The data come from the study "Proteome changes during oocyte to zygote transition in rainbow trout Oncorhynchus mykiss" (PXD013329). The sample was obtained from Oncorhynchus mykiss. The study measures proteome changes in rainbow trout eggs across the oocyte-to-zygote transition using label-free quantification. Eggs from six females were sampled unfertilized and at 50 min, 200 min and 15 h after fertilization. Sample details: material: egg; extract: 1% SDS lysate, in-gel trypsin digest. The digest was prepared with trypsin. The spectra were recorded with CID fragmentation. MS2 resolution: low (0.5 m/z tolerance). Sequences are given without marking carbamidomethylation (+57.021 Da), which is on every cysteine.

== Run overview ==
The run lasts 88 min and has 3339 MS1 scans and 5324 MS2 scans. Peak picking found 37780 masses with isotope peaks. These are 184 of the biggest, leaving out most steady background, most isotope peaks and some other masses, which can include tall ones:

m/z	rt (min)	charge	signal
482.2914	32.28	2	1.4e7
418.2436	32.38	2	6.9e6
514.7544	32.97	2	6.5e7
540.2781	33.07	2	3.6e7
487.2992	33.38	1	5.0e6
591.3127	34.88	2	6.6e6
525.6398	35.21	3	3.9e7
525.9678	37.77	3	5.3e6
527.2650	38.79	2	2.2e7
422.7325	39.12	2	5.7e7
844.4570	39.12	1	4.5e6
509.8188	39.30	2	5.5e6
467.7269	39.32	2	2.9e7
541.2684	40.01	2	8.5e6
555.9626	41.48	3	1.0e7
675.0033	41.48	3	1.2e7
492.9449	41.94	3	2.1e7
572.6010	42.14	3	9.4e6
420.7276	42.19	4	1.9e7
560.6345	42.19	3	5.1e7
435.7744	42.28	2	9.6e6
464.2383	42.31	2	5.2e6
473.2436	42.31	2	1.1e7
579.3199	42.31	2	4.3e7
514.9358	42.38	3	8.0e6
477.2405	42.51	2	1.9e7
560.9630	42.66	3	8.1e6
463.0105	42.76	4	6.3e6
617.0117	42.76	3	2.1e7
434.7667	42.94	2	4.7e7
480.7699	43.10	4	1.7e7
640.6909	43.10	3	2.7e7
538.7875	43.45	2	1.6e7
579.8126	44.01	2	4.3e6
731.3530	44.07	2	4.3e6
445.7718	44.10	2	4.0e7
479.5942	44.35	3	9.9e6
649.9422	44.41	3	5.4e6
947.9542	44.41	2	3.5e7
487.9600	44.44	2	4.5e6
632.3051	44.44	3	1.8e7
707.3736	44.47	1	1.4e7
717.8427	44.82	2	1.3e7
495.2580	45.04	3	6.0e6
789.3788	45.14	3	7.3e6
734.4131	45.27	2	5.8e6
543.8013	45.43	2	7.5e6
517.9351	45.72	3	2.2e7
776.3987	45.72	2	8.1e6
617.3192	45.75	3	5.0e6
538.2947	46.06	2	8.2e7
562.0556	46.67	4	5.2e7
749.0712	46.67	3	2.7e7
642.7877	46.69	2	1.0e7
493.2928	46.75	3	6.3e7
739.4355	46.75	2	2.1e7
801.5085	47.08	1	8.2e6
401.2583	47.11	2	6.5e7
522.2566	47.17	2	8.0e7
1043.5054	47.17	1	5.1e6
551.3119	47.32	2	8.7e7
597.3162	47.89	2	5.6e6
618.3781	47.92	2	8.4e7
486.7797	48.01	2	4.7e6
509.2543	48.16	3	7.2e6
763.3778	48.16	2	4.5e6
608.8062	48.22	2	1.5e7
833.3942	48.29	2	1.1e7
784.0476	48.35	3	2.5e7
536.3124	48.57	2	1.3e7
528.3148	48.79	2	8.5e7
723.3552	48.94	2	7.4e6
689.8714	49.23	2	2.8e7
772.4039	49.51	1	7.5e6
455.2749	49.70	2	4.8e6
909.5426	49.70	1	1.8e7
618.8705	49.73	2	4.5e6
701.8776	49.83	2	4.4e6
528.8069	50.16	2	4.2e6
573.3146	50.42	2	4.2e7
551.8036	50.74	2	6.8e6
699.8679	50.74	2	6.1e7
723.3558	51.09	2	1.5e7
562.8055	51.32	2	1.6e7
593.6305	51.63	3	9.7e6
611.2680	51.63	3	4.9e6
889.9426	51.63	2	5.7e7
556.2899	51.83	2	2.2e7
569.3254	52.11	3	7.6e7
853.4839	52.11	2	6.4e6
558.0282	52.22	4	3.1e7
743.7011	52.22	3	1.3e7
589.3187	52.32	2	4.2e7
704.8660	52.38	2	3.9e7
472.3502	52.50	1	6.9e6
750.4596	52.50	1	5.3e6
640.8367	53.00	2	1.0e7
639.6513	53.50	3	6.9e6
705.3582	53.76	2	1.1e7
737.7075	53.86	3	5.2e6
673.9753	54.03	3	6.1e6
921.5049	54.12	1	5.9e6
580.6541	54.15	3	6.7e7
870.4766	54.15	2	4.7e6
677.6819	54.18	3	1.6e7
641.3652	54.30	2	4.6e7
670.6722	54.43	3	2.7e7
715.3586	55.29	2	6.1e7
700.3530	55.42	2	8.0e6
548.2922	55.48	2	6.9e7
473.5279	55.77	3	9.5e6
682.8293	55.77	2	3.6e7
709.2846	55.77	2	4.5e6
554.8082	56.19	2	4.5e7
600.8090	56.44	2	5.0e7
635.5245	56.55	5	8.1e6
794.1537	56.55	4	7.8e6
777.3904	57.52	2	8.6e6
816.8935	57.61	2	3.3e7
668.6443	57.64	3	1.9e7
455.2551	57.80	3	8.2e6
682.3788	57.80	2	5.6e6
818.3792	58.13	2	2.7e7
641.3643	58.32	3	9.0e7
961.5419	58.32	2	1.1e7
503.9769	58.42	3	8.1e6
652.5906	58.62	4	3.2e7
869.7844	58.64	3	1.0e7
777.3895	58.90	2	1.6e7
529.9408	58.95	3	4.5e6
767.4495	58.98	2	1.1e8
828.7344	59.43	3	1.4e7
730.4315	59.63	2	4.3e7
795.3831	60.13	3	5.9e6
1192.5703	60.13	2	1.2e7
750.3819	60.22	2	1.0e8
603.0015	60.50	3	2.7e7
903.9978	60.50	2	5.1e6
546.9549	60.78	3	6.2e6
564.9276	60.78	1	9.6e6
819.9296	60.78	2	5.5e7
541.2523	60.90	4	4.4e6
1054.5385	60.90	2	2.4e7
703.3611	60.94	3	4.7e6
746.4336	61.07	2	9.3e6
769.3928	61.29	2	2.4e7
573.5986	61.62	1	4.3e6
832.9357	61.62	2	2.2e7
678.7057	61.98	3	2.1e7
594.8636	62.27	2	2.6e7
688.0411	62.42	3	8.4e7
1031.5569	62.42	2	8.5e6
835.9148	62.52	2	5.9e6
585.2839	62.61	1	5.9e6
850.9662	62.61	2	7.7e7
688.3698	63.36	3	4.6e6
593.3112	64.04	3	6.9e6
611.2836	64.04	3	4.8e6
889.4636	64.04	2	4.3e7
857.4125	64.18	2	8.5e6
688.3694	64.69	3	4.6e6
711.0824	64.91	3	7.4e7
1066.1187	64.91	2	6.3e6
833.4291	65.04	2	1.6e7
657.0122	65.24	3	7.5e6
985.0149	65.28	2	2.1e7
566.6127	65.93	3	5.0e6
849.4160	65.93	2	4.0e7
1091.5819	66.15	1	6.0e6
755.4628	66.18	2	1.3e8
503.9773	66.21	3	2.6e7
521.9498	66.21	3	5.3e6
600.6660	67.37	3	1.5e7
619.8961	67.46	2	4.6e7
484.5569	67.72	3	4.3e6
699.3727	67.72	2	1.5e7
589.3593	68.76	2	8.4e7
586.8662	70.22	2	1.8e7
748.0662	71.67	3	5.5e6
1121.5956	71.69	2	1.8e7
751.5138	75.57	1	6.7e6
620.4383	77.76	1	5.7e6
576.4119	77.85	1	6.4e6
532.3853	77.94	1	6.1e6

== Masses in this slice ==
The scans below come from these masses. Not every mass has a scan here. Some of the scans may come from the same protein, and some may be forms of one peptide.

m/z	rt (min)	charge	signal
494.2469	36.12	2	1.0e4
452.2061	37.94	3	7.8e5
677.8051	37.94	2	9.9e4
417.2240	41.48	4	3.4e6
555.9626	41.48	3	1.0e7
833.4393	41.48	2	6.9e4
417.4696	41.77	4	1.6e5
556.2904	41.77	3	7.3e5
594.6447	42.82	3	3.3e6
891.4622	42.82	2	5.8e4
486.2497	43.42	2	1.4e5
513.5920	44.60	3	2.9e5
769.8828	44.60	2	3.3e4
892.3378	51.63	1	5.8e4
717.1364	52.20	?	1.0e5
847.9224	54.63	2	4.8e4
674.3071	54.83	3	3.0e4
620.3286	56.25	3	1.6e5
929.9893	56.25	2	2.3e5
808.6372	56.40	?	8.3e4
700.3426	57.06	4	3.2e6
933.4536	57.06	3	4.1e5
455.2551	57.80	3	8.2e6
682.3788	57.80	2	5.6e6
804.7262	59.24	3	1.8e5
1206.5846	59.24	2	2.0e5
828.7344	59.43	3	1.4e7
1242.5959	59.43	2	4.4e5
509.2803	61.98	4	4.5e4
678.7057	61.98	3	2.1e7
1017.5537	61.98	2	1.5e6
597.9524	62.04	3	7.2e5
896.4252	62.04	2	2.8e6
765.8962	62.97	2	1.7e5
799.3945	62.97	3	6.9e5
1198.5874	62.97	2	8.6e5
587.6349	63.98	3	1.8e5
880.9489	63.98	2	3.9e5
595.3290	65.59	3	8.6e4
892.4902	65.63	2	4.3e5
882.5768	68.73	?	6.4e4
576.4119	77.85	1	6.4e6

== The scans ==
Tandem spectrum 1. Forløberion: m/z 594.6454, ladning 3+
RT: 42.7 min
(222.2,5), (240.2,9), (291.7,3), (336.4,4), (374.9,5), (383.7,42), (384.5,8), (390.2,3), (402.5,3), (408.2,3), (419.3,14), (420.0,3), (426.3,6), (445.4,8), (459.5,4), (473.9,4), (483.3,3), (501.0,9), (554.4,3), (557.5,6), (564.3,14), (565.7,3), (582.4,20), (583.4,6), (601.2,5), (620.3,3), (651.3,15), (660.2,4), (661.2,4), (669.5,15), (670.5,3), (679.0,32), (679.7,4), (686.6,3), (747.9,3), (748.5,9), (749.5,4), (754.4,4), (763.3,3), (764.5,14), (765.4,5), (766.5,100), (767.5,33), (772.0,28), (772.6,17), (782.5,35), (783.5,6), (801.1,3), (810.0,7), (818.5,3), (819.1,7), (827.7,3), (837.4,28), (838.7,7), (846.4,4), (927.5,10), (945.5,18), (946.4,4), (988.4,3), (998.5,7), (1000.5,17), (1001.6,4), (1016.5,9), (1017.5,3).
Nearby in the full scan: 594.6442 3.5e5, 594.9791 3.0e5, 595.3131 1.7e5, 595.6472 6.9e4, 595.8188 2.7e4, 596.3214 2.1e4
Peak annotations: y7 at 766.5, b8 at 782.5, y7 isotope at 767.5, y13^2 at 679.0, y15^2 at 772.0, y8 at 837.4, y5 or b6 at 582.4, b9 at 945.5, y9 at 1000.5, b7-H2O or y6-H2O at 651.3, y8^2 at 419.3, b6-H2O or y5-H2O at 564.3, b8-H2O at 764.5, b9-H2O at 927.5, y9^2 at 501.0, b10 at 1016.5, y7-H2O at 748.5, b2 at 240.2, y4 at 445.4, b8 isotope at 783.5, b4 at 426.3, b2-H2O at 222.2, b8-H2O isotope at 765.4, b9 isotope at 946.4, y9 isotope at 1001.6, b10 isotope at 1017.5, b16^2 at 818.5, b5 at 483.3
Call: (pyro)-QKGEGVSLYAPSHGLQK
Match confidence: 0.99
From: a variant or close relative of Vitellogenin (vtg1, Q92093)

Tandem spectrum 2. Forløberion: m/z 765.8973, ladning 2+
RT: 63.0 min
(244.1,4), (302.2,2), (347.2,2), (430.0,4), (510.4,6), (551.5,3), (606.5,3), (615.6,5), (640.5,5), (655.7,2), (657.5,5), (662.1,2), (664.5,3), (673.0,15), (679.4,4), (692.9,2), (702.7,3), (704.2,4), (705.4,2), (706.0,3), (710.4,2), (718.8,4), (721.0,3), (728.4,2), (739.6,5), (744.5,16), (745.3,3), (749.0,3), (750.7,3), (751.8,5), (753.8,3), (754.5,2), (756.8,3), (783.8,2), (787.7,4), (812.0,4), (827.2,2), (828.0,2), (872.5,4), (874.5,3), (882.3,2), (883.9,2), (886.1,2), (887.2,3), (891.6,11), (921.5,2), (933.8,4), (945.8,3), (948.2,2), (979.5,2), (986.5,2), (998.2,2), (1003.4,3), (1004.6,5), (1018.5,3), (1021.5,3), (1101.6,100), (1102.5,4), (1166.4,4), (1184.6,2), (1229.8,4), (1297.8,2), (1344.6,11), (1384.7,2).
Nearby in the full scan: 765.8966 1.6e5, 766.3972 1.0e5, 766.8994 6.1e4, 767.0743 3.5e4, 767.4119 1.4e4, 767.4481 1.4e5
Peak annotations: y9 at 1101.6, y6 at 744.5, y11^2 at 673.0, y11 at 1344.6, y7 at 891.6, y10^2 at 615.6, y5 at 657.5, b7 at 787.7, y10 at 1229.8, y9 isotope at 1102.5, y6 isotope at 745.3, b9 at 1021.5, y9^2 at 551.5, b3 at 302.2, b11 at 1297.8, y3 at 347.2, b12 at 1384.7, b10 at 1184.6, y8-H2O at 986.5
Call: SVDQPIFSFYLSK
Match confidence: 0.99
From: Peptidase A1 domain-containing protein (LOC118938828, A0A8C7PGZ0)

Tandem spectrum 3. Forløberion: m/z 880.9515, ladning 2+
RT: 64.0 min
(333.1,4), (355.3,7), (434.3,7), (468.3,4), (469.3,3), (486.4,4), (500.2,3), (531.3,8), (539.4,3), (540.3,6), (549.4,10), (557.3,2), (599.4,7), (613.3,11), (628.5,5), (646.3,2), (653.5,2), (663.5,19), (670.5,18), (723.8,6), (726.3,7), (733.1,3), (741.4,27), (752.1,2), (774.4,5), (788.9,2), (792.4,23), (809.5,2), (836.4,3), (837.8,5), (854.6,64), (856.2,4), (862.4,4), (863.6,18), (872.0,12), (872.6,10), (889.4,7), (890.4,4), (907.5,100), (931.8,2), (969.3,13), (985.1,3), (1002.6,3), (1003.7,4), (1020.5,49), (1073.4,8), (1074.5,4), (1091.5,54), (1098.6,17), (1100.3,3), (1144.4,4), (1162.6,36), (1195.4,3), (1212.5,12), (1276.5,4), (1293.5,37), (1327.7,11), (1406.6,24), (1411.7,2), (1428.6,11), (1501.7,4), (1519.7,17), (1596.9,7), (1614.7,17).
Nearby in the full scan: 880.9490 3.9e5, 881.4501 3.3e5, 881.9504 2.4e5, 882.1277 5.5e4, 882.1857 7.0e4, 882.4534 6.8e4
Peak annotations: y7 at 907.5, b8 at 854.6, y9 at 1091.5, y8 at 1020.5, y11 at 1293.5, y10 at 1162.6, b7 at 741.4, y12 at 1406.6, y6 at 792.4, y5 at 663.5, b6 at 670.5, b14 at 1614.7, b10 at 1098.6, y13 at 1519.7, b9 at 969.3, precursor-H2O^2 at 872.0, b11 at 1212.5, b13 at 1428.6, b12 at 1327.7, y4 at 549.4, y4-H2O at 531.3, y9-H2O at 1073.4, y7-H2O at 889.4, y3 at 434.3, b14-H2O at 1596.9, b3 at 355.3, b5 at 599.4, y6-H2O at 774.4, y11-NH3 at 1276.5, y13-H2O at 1501.7, y10-H2O at 1144.4, y2 at 333.1, b4 at 468.3, y8-H2O at 1002.6, b8-H2O at 836.4, b6-NH3 at 653.5, y5-NH3 at 646.3, b13-NH3 at 1411.7
Call: LQIIMAALDENDTWK
Match confidence: 0.99
From: a variant or close relative of Vitellogenin (vtg1, Q92093)

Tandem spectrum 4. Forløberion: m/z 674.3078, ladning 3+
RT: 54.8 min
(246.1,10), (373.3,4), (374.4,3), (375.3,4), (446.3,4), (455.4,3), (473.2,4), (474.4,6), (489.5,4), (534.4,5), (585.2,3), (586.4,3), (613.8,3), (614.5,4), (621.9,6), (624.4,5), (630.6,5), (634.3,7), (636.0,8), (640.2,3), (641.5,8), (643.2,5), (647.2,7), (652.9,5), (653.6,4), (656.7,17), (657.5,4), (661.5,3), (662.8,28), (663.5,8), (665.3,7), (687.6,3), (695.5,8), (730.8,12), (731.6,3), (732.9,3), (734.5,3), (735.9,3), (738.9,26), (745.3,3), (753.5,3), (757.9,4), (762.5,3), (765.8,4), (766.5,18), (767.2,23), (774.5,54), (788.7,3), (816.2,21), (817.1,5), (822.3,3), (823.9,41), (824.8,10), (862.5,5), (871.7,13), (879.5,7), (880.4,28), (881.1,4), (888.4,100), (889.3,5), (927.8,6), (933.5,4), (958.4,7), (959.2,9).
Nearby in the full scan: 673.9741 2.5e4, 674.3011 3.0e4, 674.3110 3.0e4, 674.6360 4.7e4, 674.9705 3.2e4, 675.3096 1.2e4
Peak annotations: nothing assigned
Call: no confident match

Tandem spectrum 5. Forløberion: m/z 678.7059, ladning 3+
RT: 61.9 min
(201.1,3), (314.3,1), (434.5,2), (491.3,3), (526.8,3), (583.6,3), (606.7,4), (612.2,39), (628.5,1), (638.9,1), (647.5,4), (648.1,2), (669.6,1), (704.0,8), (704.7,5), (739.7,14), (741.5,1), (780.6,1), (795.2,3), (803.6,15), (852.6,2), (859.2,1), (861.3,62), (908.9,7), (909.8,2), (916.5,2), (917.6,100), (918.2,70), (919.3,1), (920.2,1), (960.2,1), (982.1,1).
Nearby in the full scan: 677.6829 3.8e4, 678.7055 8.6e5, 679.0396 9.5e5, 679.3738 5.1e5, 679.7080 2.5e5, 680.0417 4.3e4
Peak annotations: y18^2 at 917.6, y17^2 at 861.3, y18^3 at 612.2, y16^2 at 803.6, y15^2 at 739.7, y14^2 at 704.0, y13^2 at 647.5, y12^2 at 583.6, b2 at 201.1, y10^2 at 491.3, y11^2 at 526.8, b18^2 at 916.5, y9^2 at 434.5, b3 at 314.3, b7 at 741.5
Call: SIIDQALQLANSPSAHALGK
Match confidence: 0.99
From: a variant or close relative of Vitellogenin (vtg1, Q92093)

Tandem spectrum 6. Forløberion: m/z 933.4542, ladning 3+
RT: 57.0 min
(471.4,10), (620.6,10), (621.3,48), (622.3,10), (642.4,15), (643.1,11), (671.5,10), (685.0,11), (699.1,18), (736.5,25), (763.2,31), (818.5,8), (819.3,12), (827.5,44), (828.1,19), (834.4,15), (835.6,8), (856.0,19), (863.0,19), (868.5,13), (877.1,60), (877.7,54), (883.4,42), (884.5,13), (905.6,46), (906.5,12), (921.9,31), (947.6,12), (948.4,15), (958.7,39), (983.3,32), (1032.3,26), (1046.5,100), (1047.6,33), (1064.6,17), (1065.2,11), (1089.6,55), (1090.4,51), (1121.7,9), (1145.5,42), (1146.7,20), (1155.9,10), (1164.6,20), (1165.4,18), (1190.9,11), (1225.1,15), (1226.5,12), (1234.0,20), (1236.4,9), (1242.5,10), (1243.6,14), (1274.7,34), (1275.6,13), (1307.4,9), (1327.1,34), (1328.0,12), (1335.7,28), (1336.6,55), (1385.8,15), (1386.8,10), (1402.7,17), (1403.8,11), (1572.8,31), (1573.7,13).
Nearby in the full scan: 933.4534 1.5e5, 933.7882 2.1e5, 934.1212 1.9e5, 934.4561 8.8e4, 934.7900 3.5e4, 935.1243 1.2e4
Peak annotations: y8 at 1046.5, b17^2 at 877.1, b11 or b20^2 at 1089.6, y5 at 621.3, b9 at 905.6, b16^2 at 827.5, y7 at 883.4, y9 at 1145.5, b18^2 at 958.7, y10 at 1274.7, y8 isotope at 1047.6, y17^2 at 983.3, y13 at 1572.8, b15^2 at 763.2, y24^2 at 1335.7, b19^2 at 1032.3, y6 at 736.5, y20^2 at 1164.6, b14^2 at 699.1, y11 at 1402.7, y18^2 at 1064.6, b13^2 at 642.4, b8 at 834.4, y13 isotope at 1573.7, y10 isotope at 1275.6, y7 isotope at 884.5, b12 at 1226.5, b9 isotope at 906.5, y16^2 at 947.6, y11 isotope at 1403.8, b5 at 471.4, y5 isotope at 622.3, b7 at 671.5, y22^2 at 1242.5, y23^2 at 1307.4, b16-H2O^2 at 818.5, b8 isotope at 835.6
Call: KGEGVSLYAPSHGLQEVYFDSNSWK
Match confidence: 0.99
From: a variant or close relative of Vitellogenin (vtg1, Q92093)

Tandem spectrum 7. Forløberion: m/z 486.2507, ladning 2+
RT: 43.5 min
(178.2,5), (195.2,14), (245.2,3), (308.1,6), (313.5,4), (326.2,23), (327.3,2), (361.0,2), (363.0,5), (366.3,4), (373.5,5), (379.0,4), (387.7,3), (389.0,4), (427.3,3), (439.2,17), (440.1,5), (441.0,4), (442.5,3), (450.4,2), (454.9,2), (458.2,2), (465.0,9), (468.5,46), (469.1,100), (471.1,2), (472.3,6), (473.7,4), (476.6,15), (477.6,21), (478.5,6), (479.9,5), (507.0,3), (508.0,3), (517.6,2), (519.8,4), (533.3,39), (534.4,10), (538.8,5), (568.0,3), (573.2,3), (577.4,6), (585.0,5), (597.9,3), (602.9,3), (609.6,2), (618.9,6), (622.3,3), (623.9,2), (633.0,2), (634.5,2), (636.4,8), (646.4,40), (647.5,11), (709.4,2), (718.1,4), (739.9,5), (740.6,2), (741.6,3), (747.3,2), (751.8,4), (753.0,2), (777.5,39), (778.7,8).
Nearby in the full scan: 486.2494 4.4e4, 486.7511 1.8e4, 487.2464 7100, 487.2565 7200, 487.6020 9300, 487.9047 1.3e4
Peak annotations: y6 at 646.4, y7 at 777.5, y5 at 533.3, b3 at 326.2, precursor-H2O^2 at 477.6, b4 at 439.2, b2 at 195.2, y6 isotope at 647.5, y5 isotope at 534.4, b3-H2O at 308.1, b4 isotope at 440.1
Call: GHMLGIMGR
Match confidence: 0.99
From: Peptidase A1 domain-containing protein (LOC118938828, A0A8C7PGZ0)

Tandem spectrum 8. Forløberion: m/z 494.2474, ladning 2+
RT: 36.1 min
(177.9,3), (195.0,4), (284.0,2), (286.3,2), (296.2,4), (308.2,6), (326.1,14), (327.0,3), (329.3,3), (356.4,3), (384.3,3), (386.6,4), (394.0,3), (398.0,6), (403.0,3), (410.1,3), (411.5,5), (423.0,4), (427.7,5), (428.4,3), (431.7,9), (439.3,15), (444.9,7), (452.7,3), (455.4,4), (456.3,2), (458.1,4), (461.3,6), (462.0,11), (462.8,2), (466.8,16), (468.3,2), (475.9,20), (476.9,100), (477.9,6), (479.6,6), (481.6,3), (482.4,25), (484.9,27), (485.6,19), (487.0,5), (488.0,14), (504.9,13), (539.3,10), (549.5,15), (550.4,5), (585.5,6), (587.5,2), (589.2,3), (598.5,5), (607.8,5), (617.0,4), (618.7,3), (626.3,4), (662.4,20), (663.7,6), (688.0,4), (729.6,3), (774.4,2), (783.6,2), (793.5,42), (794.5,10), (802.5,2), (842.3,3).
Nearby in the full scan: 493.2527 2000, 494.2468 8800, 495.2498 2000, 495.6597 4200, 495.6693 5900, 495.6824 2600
Peak annotations: y7 at 793.5, y6 at 662.4, precursor-H2O^2 at 485.6, b4 at 439.3, y5 at 549.5, b3 at 326.1, y7 isotope at 794.5, b3-H2O at 308.2, y5 isotope at 550.4, b2 at 195.0
Call: GHMLGIM(ox)GR
Match confidence: 0.30
From: Peptidase A1 domain-containing protein (LOC118938828, A0A8C7PGZ0), if the peptide is right

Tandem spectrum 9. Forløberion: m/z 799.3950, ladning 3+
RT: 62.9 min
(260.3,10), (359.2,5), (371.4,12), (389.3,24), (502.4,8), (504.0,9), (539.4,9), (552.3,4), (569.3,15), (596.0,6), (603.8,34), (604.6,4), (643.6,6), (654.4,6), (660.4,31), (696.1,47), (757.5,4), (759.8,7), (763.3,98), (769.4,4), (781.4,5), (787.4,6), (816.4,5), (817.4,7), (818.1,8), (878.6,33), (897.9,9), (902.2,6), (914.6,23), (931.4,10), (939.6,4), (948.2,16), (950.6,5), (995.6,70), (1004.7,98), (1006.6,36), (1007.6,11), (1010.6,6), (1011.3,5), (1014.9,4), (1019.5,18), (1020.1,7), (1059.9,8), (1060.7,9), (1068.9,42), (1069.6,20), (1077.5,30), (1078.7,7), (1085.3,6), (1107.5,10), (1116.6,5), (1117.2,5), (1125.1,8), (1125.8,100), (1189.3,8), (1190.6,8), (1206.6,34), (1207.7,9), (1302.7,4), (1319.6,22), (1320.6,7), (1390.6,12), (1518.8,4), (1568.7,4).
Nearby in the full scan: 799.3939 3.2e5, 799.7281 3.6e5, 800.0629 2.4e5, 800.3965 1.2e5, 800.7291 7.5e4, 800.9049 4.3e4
Peak annotations: b19^2 at 1125.8, b17^2 at 1004.7, y6 at 763.3, b17-H2O^2 at 995.6, b12^2 at 696.1, b18^2 at 1068.9, y8 at 1006.6, b10 at 1206.6, b10^2 at 603.8, y7 at 878.6, b11^2 at 660.4, y9 at 1077.5, y3 at 389.3, y15^2 at 914.6, b11 at 1319.6, y17^2 at 1019.5, b16^2 at 948.2, b5 at 569.3, b12 at 1390.6, y8 isotope at 1007.6, b9 at 1107.5, y2 at 260.3, y8^2 at 504.0, b10 isotope at 1207.7, y9^2 at 539.4, y4 at 502.4, y10 at 1190.6, b14^2 at 817.4, b11 isotope at 1320.6, b13^2 at 759.8, y10^2 at 596.0, y17-H2O^2 at 1010.6, y18^2 at 1085.3, b3 at 359.2, b7 at 816.4, b19-H2O^2 at 1116.6, b13 at 1518.8, b11-NH3 at 1302.7, b5-NH3 at 552.3
Call: INMPLSCYQVLAQDCTIELK
Match confidence: 0.99
From: a variant or close relative of Vitellogenin (vtg1, Q92093)

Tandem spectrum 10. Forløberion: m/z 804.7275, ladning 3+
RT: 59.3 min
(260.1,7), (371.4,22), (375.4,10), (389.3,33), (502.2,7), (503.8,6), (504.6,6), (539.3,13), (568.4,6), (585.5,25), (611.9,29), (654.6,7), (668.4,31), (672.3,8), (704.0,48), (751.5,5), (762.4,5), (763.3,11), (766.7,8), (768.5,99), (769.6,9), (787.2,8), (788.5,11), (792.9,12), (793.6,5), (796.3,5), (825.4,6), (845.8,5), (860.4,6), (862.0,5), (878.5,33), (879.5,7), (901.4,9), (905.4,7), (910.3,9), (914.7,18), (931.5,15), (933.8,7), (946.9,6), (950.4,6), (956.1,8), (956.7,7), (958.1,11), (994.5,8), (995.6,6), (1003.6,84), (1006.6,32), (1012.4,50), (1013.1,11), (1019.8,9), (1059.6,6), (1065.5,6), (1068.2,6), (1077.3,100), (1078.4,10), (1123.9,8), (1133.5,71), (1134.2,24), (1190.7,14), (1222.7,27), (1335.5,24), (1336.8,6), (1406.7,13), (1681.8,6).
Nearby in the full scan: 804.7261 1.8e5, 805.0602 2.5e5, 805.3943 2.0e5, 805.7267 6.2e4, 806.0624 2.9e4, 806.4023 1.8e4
Compared with scan 9, the neutral mass is about 16.00 Da heavier. Recurring here: scan 9's y6, y7, y8, y8^2, y9^2, y10, y15^2 and y17^2. Shifted by that mass, divided by the ion's charge: that scan's b10 to 1222.7, b10^2 to 611.9, b11^2 to 668.4, b12 to 1406.7, b12^2 to 704.0.
Peak annotations: b18^2 at 1077.3, b17-H2O^2 at 1003.6, b19^2 at 1133.5, b17^2 at 1012.4, b12^2 at 704.0, y3 at 389.3, y7 at 878.5, y8 at 1006.6, b11^2 at 668.4, b10^2 at 611.9, b10 at 1222.7, b5 or y5-H2O at 585.5, y3-H2O at 371.4, y15^2 at 914.7, y10 at 1190.7, b12 at 1406.7, y9^2 at 539.3, y6 at 763.3, y17^2 at 1019.8, b6 at 672.3, b16^2 at 956.1, y2 at 260.1, y4 at 502.2, y7 isotope at 879.5, y8^2 at 503.8, b16-H2O^2 at 946.9, b18-H2O^2 at 1068.2, b14^2 at 825.4, y9-H2O at 1059.6, y14-H2O^2 at 862.0
Call: INM(ox)PLSCYQVLAQDCTIELK
Match confidence: 0.98
From: a variant or close relative of Vitellogenin (vtg1, Q92093)

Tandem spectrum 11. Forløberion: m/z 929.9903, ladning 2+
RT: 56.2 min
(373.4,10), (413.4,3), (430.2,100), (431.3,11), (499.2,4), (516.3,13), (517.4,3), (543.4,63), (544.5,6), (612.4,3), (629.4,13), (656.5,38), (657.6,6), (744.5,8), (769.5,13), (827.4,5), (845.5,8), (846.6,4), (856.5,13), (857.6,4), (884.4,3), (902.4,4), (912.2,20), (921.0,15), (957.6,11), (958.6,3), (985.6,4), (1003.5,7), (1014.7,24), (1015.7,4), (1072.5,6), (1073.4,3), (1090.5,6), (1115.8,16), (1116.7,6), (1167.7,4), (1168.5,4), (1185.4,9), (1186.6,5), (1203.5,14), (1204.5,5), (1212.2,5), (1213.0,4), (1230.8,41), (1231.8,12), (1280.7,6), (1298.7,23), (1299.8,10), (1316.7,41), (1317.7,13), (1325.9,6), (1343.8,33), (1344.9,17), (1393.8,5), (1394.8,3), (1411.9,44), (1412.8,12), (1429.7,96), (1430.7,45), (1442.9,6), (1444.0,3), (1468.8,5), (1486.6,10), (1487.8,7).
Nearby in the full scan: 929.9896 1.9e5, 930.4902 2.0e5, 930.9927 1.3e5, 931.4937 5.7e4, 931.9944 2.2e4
Peak annotations: y4 at 430.2, b14 at 1429.7, y5 at 543.4, b14 isotope at 1430.7, b14-H2O at 1411.9, y12 at 1230.8, b13 at 1316.7, y6 at 656.5, y13 at 1343.8, y10 at 1014.7, b13-H2O at 1298.7, y13 isotope at 1344.9, y11 at 1115.8, precursor-H2O^2 at 921.0, b12 at 1203.5, y8 at 856.5, b5 at 516.3, b6 at 629.4, y7 at 769.5, b13 isotope at 1317.7, y12 isotope at 1231.8, y4 isotope at 431.3, y9 at 957.6, y3 at 373.4, b13-H2O isotope at 1299.8, b8 at 845.5, b7 at 744.5, b10 at 1003.5, y13-H2O at 1325.9, b11-H2O at 1072.5, y11 isotope at 1116.7, y5 isotope at 544.5, y14 at 1442.9, y6 isotope at 657.6, b11 at 1090.5, b12 isotope at 1204.5, b12-NH3 at 1186.6, b8-H2O at 827.4, b15-H2O at 1468.8, b8 isotope at 846.6, b5-NH3 at 499.2, y8 isotope at 857.6, b10-H2O at 985.6, y10 isotope at 1015.7, b9 at 902.4, b6-NH3 at 612.4, b5 isotope at 517.4, y9 isotope at 958.6, b9-H2O at 884.4, y14 isotope at 1444.0, b11-H2O isotope at 1073.4
Call: GCQAVIDTGTSLIIGPTR
Match confidence: 0.99
From: Peptidase A1 domain-containing protein (LOC118938828, A0A8C7PGZ0)

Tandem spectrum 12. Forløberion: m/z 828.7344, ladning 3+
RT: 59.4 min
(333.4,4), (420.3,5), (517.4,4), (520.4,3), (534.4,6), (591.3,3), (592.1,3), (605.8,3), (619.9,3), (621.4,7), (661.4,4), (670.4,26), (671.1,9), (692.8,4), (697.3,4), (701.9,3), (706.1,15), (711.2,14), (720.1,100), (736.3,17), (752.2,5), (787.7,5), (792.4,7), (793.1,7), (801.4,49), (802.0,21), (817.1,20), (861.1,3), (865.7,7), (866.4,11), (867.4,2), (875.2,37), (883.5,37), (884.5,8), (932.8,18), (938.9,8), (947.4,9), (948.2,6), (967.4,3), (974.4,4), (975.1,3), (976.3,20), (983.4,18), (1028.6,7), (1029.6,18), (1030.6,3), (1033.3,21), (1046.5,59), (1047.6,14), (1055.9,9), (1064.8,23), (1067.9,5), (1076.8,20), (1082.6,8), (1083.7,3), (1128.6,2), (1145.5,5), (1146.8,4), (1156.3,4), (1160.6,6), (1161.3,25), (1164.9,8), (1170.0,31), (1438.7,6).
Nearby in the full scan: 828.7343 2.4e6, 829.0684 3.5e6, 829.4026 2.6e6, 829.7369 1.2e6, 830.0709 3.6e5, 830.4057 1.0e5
Compared with scan 6, the neutral mass is about 314.16 Da lighter. The peaks in common include scan 6's y5, y6, y7, y8, y9, y16^2, y17^2 and y18^2. Moved by the same mass, divided by the ion's charge: scan 6's b8 to 520.4 (b5 here), b9 to 591.3 (b6 here), b15^2 to 605.8 (b12^2 here), b17^2 to 720.1 (b14^2 here), b18^2 to 801.4 (b15^2 here).
Peak annotations: b14^2 at 720.1, y8 at 1046.5, b15^2 at 801.4, y7 at 883.5, b16^2 at 875.2, b21^2 at 1170.0, b13^2 or b7-H2O at 670.4, y18^2 at 1064.8, b19^2 at 1033.3, b18^2 at 976.3, b20^2 at 1076.8, y17^2 at 983.4, b17^2 at 932.8, y6 at 736.3, y8 isotope at 1047.6, y16^2 at 947.4, y18-H2O^2 or y18-NH3^2 at 1055.9, y16-NH3^2 or y16-H2O^2 at 938.9, y7 isotope at 884.5, b11 at 1082.6, y5 at 621.4, y8-H2O at 1028.6, y4 at 534.4, b14 at 1438.7, y9 at 1145.5, y3 at 420.3, y2 at 333.4, b6 at 591.3, b5 at 520.4, b12^2 at 605.8, y11^2 at 701.9, b11 isotope at 1083.7
Call: GVSLYAPSHGLQEVYFDSNSWK
Match confidence: 0.99
From: a variant or close relative of Vitellogenin (vtg1, Q92093)

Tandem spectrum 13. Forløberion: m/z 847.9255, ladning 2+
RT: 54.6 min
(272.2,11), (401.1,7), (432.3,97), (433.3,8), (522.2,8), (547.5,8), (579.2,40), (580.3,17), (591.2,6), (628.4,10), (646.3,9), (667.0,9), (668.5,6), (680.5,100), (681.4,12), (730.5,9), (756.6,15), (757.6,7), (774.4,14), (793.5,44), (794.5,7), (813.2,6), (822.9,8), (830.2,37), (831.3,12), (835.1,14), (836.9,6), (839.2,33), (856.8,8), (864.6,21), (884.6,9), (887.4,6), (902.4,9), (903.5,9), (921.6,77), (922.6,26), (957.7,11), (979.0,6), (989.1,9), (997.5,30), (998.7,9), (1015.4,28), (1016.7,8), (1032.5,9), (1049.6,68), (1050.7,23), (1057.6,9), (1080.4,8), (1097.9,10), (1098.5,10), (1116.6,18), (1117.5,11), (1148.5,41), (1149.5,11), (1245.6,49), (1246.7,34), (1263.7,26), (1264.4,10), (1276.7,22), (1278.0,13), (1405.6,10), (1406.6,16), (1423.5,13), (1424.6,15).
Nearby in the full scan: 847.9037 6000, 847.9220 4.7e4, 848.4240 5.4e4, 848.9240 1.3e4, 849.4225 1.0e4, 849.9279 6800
Peak annotations: y5 at 680.5, y3 at 432.3, y8 at 921.6, y9 at 1049.6, y6 at 793.5, y4 at 579.2, precursor-H2O^2 at 839.2, b10-H2O at 997.5, y8 isotope at 922.6, b12 at 1263.7, y9 isotope at 1050.7, y11 at 1276.7, y7 at 864.6, b11 at 1116.6, y4 isotope at 580.3, b7 at 774.4, y5 isotope at 681.4, b11 isotope at 1117.5, y2 at 272.2, b6-H2O at 628.4, b9-H2O at 884.6, b6 at 646.3, y8-H2O at 903.5, b9 at 902.4, b10-H2O isotope at 998.7, y3 isotope at 433.3, b5 at 547.5, y6 isotope at 794.5
Call: MSSIQVQGALTFCPR
Match confidence: 0.99
From: Peptidase A1 domain-containing protein (LOC118938828, A0A8C7PGZ0)

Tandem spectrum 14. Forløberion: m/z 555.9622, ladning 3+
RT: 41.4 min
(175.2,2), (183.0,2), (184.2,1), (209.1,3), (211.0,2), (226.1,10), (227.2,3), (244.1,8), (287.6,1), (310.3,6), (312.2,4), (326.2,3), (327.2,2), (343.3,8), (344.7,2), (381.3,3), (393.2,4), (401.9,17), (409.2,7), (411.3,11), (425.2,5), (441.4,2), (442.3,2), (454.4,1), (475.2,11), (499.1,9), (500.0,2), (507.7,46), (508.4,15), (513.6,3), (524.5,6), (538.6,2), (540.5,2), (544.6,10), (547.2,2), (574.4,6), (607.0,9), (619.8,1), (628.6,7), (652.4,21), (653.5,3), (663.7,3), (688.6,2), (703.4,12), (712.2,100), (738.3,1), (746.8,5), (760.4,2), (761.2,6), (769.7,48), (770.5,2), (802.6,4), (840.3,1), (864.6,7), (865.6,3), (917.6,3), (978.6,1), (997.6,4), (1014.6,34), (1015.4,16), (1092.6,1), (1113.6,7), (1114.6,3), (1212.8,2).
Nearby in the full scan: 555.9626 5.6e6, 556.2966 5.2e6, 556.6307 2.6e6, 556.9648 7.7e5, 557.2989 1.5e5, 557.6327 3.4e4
Peak annotations: y12^2 at 712.2, y13^2 at 769.7, y8^2 at 507.7, y8 at 1014.6, b6 at 652.4, y6^2 at 401.9, y8 isotope at 1015.4, y12-NH3^2 or y12-H2O^2 at 703.4, y3 at 411.3, y12^3 at 475.2, b2-H2O at 226.1, y10^2 at 607.0, y8-H2O^2 or y8-NH3^2 at 499.1, b2 at 244.1, b8 at 864.6, y9 at 1113.6, b11^2 at 628.6, y4 at 574.4, y6 at 802.6, y2 at 312.2, b6 isotope at 653.5, b8 isotope at 865.6, y11^2 at 663.7, y7 at 917.6, y9 isotope at 1114.6, y5^2 at 344.7, y13-H2O^2 at 760.4, y1 at 175.2, b10 at 1092.6, b9 at 978.6
Call: KDPIVVPDNNYVHR
Match confidence: 0.99
From: a variant or close relative of Vitellogenin (vtg1, Q92093)

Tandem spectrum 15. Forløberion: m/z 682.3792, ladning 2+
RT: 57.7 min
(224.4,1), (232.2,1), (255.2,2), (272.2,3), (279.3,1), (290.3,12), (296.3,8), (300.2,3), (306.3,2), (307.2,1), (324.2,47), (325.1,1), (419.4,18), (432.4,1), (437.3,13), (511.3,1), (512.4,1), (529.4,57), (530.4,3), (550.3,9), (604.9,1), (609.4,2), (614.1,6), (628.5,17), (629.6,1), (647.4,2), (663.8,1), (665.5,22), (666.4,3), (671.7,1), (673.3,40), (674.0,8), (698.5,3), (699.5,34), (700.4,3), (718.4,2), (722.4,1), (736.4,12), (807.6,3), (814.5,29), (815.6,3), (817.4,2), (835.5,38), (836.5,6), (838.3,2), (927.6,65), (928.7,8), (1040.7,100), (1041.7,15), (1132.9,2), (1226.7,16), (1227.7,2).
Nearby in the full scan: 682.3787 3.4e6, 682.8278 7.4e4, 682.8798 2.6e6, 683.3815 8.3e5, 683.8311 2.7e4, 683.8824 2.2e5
Peak annotations: y10 at 1040.7, y9 at 927.6, y5 at 529.4, b2 at 324.2, precursor-H2O^2 at 673.3, b7 at 835.5, y7 at 699.5, y8 at 814.5, b5 at 665.5, b3-H2O at 419.4, y6 at 628.5, y11 at 1226.7, y10 isotope at 1041.7, b3 at 437.3, b6 at 736.4, b4 at 550.3, a2 at 296.3, y9 isotope at 928.7, y11^2 at 614.1, b7 isotope at 836.5, y8 isotope at 815.6, y5 isotope at 530.4, a7 at 807.6, y7 isotope at 700.4, b5 isotope at 666.4, b6-H2O at 718.4, y11 isotope at 1227.7, b2-H2O at 306.3, b5-H2O at 647.4, b10 at 1132.9, y6 isotope at 629.6, y2 at 232.2
Call: HWILDAVPSIGR
Match confidence: 0.99
From: a variant or close relative of Vitellogenin (vtg1, Q92093)

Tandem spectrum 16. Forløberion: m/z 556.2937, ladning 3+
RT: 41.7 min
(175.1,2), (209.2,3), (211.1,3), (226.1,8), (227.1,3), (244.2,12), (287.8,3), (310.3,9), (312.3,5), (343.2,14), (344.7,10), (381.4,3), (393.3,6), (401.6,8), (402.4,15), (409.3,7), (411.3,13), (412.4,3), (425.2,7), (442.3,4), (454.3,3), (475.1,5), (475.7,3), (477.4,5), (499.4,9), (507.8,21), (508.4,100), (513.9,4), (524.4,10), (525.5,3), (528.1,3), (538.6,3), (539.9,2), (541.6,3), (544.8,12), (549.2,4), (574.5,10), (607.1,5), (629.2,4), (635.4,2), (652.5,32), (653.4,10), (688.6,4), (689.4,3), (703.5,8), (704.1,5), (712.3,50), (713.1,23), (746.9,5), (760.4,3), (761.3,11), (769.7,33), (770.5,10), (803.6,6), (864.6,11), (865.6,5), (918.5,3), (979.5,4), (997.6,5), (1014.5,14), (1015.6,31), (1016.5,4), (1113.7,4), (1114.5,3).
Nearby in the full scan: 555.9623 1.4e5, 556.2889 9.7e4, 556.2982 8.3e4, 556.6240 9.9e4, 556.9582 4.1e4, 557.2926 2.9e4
Against scan 14, the neutral mass is about 0.99 Da heavier. Shared peaks include that scan's b6, b8, y2, y3, y4, y5^2, y12^2 and y13^2.
Peak annotations: y8^2 at 508.4, y12^2 at 712.3, y13^2 at 769.7, b6 at 652.5, y8 at 1015.6, y6^2 at 402.4, y3 at 411.3, b2 at 244.2, b8 at 864.6, y5^2 at 344.7, b6 isotope at 653.4, y4 at 574.5, y8-H2O^2 at 499.4, y12-H2O^2 at 703.5, y6 at 803.6, b8 isotope at 865.6, y2 at 312.3, b13^2 at 746.9, y8-H2O at 997.6, y8 isotope at 1016.5, b9 at 979.5, y5 at 688.6, y7 at 918.5, b4 at 454.3, y3 isotope at 412.4, y4^2 at 287.8
Call: KDPIVVPDN(deam)NYVHR
Match confidence: 0.85
Alternatives: KDPIVVPDNN(deam)YVHR 0.05
The doubt is over which residue is modified.
From: a variant or close relative of Vitellogenin (vtg1, Q92093)

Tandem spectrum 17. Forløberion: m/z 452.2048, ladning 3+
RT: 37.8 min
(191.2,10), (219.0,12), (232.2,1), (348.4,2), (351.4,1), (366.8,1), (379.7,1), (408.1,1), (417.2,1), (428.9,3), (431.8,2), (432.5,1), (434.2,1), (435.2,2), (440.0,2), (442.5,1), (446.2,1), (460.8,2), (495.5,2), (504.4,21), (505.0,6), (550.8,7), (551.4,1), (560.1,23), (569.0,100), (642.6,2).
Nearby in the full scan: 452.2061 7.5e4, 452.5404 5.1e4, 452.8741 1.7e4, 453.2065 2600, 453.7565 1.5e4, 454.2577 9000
Peak annotations: y10^2 at 569.0, y10-H2O^2 or y10-NH3^2 at 560.1, y9^2 or b5-H2O at 504.4, b2 at 219.0, a2 at 191.2, y11^3 at 428.9, b3 at 348.4, y11^2 at 642.6
Call: AFESSTFTHDGR
Match confidence: 0.99
From: Peptidase A1 domain-containing protein (LOC118938828, A0A8C7PGZ0)

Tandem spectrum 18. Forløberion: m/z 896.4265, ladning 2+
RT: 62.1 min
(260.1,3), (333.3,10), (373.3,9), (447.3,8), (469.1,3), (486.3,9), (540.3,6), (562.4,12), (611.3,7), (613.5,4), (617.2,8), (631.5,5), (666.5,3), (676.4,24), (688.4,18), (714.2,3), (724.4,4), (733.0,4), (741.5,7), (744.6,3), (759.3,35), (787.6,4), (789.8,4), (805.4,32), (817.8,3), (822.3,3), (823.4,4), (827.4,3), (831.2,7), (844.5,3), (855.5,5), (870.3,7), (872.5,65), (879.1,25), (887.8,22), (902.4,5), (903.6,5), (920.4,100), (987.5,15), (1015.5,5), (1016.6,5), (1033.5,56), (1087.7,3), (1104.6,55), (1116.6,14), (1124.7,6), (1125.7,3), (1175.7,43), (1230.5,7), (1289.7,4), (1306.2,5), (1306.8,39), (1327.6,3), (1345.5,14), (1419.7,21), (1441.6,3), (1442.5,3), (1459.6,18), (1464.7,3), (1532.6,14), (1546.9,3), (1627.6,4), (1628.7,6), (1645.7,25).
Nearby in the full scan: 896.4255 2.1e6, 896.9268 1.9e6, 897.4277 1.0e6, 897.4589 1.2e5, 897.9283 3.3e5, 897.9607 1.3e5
Peak annotations: y7 at 920.4, b8 at 872.5, y8 at 1033.5, y9 at 1104.6, y10 at 1175.7, y11 at 1306.8, b7 at 759.3, y6 at 805.4, b14 at 1645.7, y5 at 676.4, y12 at 1419.7, b13 at 1459.6, b6 at 688.4, b9 at 987.5, b12 at 1345.5, y13 at 1532.6, b10 at 1116.6, y4 at 562.4, y2 at 333.3, b3 at 373.3, b4 at 486.3, y3 at 447.3, b5 at 617.2, b11 at 1230.5, b7-H2O at 741.5, b14-NH3 at 1628.7, b8-NH3 at 855.5, y7-H2O at 902.4, y8-H2O at 1015.5, b4-NH3 at 469.1, a8 at 844.5, b13-H2O at 1441.6, b2 at 260.1, b12-H2O at 1327.6, b13-H2O isotope at 1442.5
Call: MQIIMAALDENDNWK
Match confidence: 0.99
From: a variant or close relative of Vitellogenin (vtg1, Q92093)

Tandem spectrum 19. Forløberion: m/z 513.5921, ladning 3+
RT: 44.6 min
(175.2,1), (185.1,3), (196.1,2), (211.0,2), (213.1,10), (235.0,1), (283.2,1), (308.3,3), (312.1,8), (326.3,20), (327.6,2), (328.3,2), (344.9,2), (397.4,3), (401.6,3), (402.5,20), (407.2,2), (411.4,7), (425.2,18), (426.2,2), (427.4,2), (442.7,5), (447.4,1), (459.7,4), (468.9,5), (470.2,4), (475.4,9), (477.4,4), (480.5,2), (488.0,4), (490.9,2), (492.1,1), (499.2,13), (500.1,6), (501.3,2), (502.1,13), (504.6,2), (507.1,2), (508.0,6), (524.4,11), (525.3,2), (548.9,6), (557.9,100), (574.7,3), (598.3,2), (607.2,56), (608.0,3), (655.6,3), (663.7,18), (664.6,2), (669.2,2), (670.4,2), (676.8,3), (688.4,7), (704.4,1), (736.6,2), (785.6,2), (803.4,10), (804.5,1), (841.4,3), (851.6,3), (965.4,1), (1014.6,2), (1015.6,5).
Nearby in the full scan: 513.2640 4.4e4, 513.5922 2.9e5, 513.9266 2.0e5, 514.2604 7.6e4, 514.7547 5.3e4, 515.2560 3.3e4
Compared with scan 16, this peptide measures about 128.10 Da lighter. Shared peaks include scan 16's y2, y5, y5^2, y6, y6^2 and y8. Moved by the same mass: scan 16's b4 to 326.3 (b3 here), b6 to 524.4 (b5 here), b8 to 736.6 (b7 here), b9 to 851.6 (b8 here).
Peak annotations: y9^2 at 557.9, y10^2 at 607.2, b3 at 326.3, y6^2 at 402.5, b4 at 425.2, y11^2 at 663.7, b5 at 524.4, b2 at 213.1, y6 at 803.4, y12^3 at 475.4, y2 at 312.1, y5 at 688.4, y9-H2O^2 at 548.9, y8 at 1015.6, y7^2 at 459.7, a2 at 185.1, b3-H2O at 308.3, b8 at 851.6, b7 at 736.6, b4-H2O at 407.2, y5^2 at 344.9, b5 isotope at 525.3, b4 isotope at 426.2, y6 isotope at 804.5
Call: DPIVVPDN(deam)NYVHR
Match confidence: 0.98
From: a variant or close relative of Vitellogenin (vtg1, Q92093)

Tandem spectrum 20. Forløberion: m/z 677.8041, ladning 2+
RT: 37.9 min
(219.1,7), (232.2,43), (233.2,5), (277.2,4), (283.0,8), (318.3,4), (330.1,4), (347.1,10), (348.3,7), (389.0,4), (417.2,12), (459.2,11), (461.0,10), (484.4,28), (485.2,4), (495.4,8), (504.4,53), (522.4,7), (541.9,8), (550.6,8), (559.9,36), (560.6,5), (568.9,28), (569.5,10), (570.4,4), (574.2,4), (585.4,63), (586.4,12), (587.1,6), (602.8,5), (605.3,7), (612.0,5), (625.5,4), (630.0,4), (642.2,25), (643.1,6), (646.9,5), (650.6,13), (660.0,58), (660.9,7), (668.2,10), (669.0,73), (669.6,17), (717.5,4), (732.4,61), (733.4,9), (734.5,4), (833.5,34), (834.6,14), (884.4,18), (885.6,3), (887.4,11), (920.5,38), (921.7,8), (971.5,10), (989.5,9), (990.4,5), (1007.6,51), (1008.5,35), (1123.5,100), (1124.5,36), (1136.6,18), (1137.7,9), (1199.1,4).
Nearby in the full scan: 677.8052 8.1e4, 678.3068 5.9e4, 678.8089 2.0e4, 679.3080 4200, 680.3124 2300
Same neutral mass as scan 17, at another charge and at about the same time. Recurring here: that scan's b2, y10^2 and y11^2.
Peak annotations: b10 at 1123.5, precursor-H2O^2 at 669.0, y5 at 585.4, y6 at 732.4, y9^2 at 504.4, y9 at 1007.6, y2 at 232.2, y8 at 920.5, b10 isotope at 1124.5, y7 at 833.5, y10^2 at 568.9, y4 at 484.4, y11^2 at 642.2, y10 at 1136.6, y7 isotope at 834.6, b4-H2O at 417.2, y5 isotope at 586.4, y3 at 347.1, y8^2 at 461.0, y10 isotope at 1137.7, y9-H2O at 989.5, y6 isotope at 733.4, y9-H2O^2 at 495.4, b2 at 219.1, b6-H2O at 605.3, b5 at 522.4, y9-H2O isotope at 990.4, y4 isotope at 485.2
Call: AFESSTFTHDGR
Match confidence: 0.99
From: Peptidase A1 domain-containing protein (LOC118938828, A0A8C7PGZ0)

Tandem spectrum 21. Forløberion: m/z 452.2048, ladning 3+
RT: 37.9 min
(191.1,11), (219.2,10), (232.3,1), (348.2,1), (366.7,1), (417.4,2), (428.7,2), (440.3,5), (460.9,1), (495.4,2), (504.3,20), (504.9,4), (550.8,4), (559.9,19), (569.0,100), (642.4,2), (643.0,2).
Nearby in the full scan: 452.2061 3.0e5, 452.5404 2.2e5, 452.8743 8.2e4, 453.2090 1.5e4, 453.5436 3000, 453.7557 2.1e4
The same precursor as scan 17 and at about the same time. Recurring here: scan 17's b2, b3, y10^2, y11^2 and y11^3.
Peak annotations: y10^2 at 569.0, y9^2 or b5-H2O at 504.3, y10-H2O^2 at 559.9, a2 at 191.1, b2 at 219.2, y11^2 at 642.4, y7^2 at 417.4, y11^3 at 428.7, b3 at 348.2
Call: AFESSTFTHDGR
Match confidence: 0.99
From: Peptidase A1 domain-containing protein (LOC118938828, A0A8C7PGZ0)

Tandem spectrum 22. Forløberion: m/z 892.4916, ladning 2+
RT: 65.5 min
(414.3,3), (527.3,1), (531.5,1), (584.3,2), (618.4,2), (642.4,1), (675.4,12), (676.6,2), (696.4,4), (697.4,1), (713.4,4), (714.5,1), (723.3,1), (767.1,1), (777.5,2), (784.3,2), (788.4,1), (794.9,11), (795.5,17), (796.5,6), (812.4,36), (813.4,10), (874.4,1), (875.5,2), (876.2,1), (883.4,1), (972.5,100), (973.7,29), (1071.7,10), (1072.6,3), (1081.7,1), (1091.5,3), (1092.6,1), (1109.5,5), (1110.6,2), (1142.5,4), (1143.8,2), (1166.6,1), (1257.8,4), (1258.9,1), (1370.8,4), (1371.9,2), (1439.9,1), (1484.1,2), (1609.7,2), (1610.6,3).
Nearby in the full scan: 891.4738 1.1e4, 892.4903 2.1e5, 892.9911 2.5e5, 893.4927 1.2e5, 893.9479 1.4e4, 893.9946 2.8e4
Peak annotations: y10 at 972.5, b7 at 812.4, y10 isotope at 973.7, b7-NH3 at 795.5, y7 at 675.4, b7 isotope at 813.4, y11 at 1071.7, b7-NH3 isotope at 796.5, b10 at 1109.5, y14 at 1370.8, y13 at 1257.8, b6 at 713.4, b6-NH3 at 696.4, y12 at 1142.5, y11 isotope at 1072.6, b3 at 414.3, b10-H2O at 1091.5, y15 at 1484.1, y7 isotope at 676.6, y9 at 875.5, b10 isotope at 1110.6, y6 at 618.4, y14 isotope at 1371.9, b6-NH3 isotope at 697.4, b11 at 1166.6, y13 isotope at 1258.9, b6 isotope at 714.5
Call: NWILDAVPSIGSSVAVR
Match confidence: 0.99
From: a variant or close relative of Vitellogenin (vtg1, Q92093)

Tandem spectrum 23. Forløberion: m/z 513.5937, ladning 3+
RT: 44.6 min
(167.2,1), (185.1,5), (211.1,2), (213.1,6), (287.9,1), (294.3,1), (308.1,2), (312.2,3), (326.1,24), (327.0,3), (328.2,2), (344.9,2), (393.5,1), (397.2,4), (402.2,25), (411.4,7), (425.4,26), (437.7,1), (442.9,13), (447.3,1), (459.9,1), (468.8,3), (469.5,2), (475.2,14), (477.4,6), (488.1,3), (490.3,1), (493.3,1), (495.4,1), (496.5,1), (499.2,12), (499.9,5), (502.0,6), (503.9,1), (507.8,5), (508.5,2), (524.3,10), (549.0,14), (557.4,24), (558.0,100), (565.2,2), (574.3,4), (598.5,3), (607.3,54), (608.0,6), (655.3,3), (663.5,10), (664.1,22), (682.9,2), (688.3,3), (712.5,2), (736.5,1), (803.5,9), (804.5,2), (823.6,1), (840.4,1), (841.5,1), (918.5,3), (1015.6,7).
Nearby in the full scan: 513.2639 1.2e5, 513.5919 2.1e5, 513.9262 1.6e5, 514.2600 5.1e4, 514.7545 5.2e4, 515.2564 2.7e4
Same precursor as scan 19 and at about the same time. Recurring here: scan 19's y5, y5^2, y6, y6^2, y8, y9^2, y10^2 and y11^2.
Peak annotations: y9^2 at 558.0, y10^2 at 607.3, b4 at 425.4, y6^2 at 402.2, b3 at 326.1, y4-NH3 at 557.4, y11^2 at 664.1, y9-H2O^2 at 549.0, y8-H2O^2 at 499.2, b5 at 524.3, y6 at 803.5, y3 at 411.4, y8 at 1015.6, b2 at 213.1, precursor-H2O^3 at 507.8, a2 at 185.1, y4 at 574.3, y5 at 688.3, y2 at 312.2, y7 at 918.5, y10-H2O^2 at 598.5, y8^2 at 508.5, y12^2 at 712.5, y5^2 at 344.9, y6 isotope at 804.5
Call: DPIVVPDN(deam)NYVHR
Match confidence: 0.85
Alternatives: DPIVVPDNN(deam)YVHR 0.10
The doubt is over which residue is modified.
From: a variant or close relative of Vitellogenin (vtg1, Q92093)

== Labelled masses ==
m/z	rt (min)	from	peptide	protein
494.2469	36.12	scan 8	GHMLGIM(ox)GR (only a guess)	Peptidase A1 domain-containing protein (A0A8C7PGZ0), if the peptide is right
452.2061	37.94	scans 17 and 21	AFESSTFTHDGR	Peptidase A1 domain-containing protein (A0A8C7PGZ0)
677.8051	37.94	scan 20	AFESSTFTHDGR	Peptidase A1 domain-containing protein (A0A8C7PGZ0)
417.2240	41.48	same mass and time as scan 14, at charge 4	KDPIVVPDNNYVHR	a variant or close relative of vtg1
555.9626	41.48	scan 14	KDPIVVPDNNYVHR	a variant or close relative of vtg1
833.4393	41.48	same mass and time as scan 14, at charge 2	KDPIVVPDNNYVHR	a variant or close relative of vtg1
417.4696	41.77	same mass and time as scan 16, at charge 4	KDPIVVPDN(deam)NYVHR (site uncertain)	a variant or close relative of vtg1
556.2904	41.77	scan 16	KDPIVVPDN(deam)NYVHR (site uncertain)	a variant or close relative of vtg1
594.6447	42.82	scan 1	(pyro)-QKGEGVSLYAPSHGLQK	a variant or close relative of vtg1
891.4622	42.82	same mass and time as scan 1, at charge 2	(pyro)-QKGEGVSLYAPSHGLQK	a variant or close relative of vtg1
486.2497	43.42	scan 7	GHMLGIMGR	Peptidase A1 domain-containing protein (A0A8C7PGZ0)
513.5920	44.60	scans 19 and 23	DPIVVPDN(deam)NYVHR	a variant or close relative of vtg1
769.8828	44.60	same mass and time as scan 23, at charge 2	DPIVVPDN(deam)NYVHR (site uncertain)	a variant or close relative of vtg1
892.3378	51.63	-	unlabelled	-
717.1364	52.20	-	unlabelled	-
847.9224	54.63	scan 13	MSSIQVQGALTFCPR	Peptidase A1 domain-containing protein (A0A8C7PGZ0)
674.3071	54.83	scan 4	unlabelled	-
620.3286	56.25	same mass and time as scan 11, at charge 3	GCQAVIDTGTSLIIGPTR	Peptidase A1 domain-containing protein (A0A8C7PGZ0)
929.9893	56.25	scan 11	GCQAVIDTGTSLIIGPTR	Peptidase A1 domain-containing protein (A0A8C7PGZ0)
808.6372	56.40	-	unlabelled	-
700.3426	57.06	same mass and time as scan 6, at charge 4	KGEGVSLYAPSHGLQEVYFDSNSWK	a variant or close relative of vtg1
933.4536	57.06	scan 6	KGEGVSLYAPSHGLQEVYFDSNSWK	a variant or close relative of vtg1
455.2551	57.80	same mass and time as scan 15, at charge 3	HWILDAVPSIGR	a variant or close relative of vtg1
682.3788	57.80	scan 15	HWILDAVPSIGR	a variant or close relative of vtg1
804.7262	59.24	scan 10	INM(ox)PLSCYQVLAQDCTIELK	a variant or close relative of vtg1
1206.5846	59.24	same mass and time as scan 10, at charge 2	INM(ox)PLSCYQVLAQDCTIELK	a variant or close relative of vtg1
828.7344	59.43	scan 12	GVSLYAPSHGLQEVYFDSNSWK	a variant or close relative of vtg1
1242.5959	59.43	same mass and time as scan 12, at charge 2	GVSLYAPSHGLQEVYFDSNSWK	a variant or close relative of vtg1
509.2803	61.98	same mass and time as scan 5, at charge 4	SIIDQALQLANSPSAHALGK	a variant or close relative of vtg1
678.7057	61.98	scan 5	SIIDQALQLANSPSAHALGK	a variant or close relative of vtg1
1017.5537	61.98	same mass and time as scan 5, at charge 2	SIIDQALQLANSPSAHALGK	a variant or close relative of vtg1
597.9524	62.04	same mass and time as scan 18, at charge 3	MQIIMAALDENDNWK	a variant or close relative of vtg1
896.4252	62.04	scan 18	MQIIMAALDENDNWK	a variant or close relative of vtg1
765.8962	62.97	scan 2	SVDQPIFSFYLSK	Peptidase A1 domain-containing protein (A0A8C7PGZ0)
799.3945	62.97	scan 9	INMPLSCYQVLAQDCTIELK	a variant or close relative of vtg1
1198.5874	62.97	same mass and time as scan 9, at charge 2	INMPLSCYQVLAQDCTIELK	a variant or close relative of vtg1
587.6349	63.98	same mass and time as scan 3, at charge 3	LQIIMAALDENDTWK	a variant or close relative of vtg1
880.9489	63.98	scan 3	LQIIMAALDENDTWK	a variant or close relative of vtg1
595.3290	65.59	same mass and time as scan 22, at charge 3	NWILDAVPSIGSSVAVR	a variant or close relative of vtg1
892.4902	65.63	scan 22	NWILDAVPSIGSSVAVR	a variant or close relative of vtg1
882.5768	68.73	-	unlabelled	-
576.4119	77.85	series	likely a PEG-type polymer or detergent, in a series 44.026 Da apart in neutral mass	-

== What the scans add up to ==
- Scans 1, 3, 5, 6, 9, 10, 12, 14, 15, 16, 18, 19, 22 and 23: 11 peptides of Vitellogenin (vtg1, Q92093) or of its close relatives.
- Scans 2, 7, 11, 13, 17, 20 and 21: 5 peptides of Peptidase A1 domain-containing protein (LOC118938828, A0A8C7PGZ0). These scans cover residues 127-138, 147-155, 214-226 and 266-298 of its 415 residues. Scan 8 may belong here too.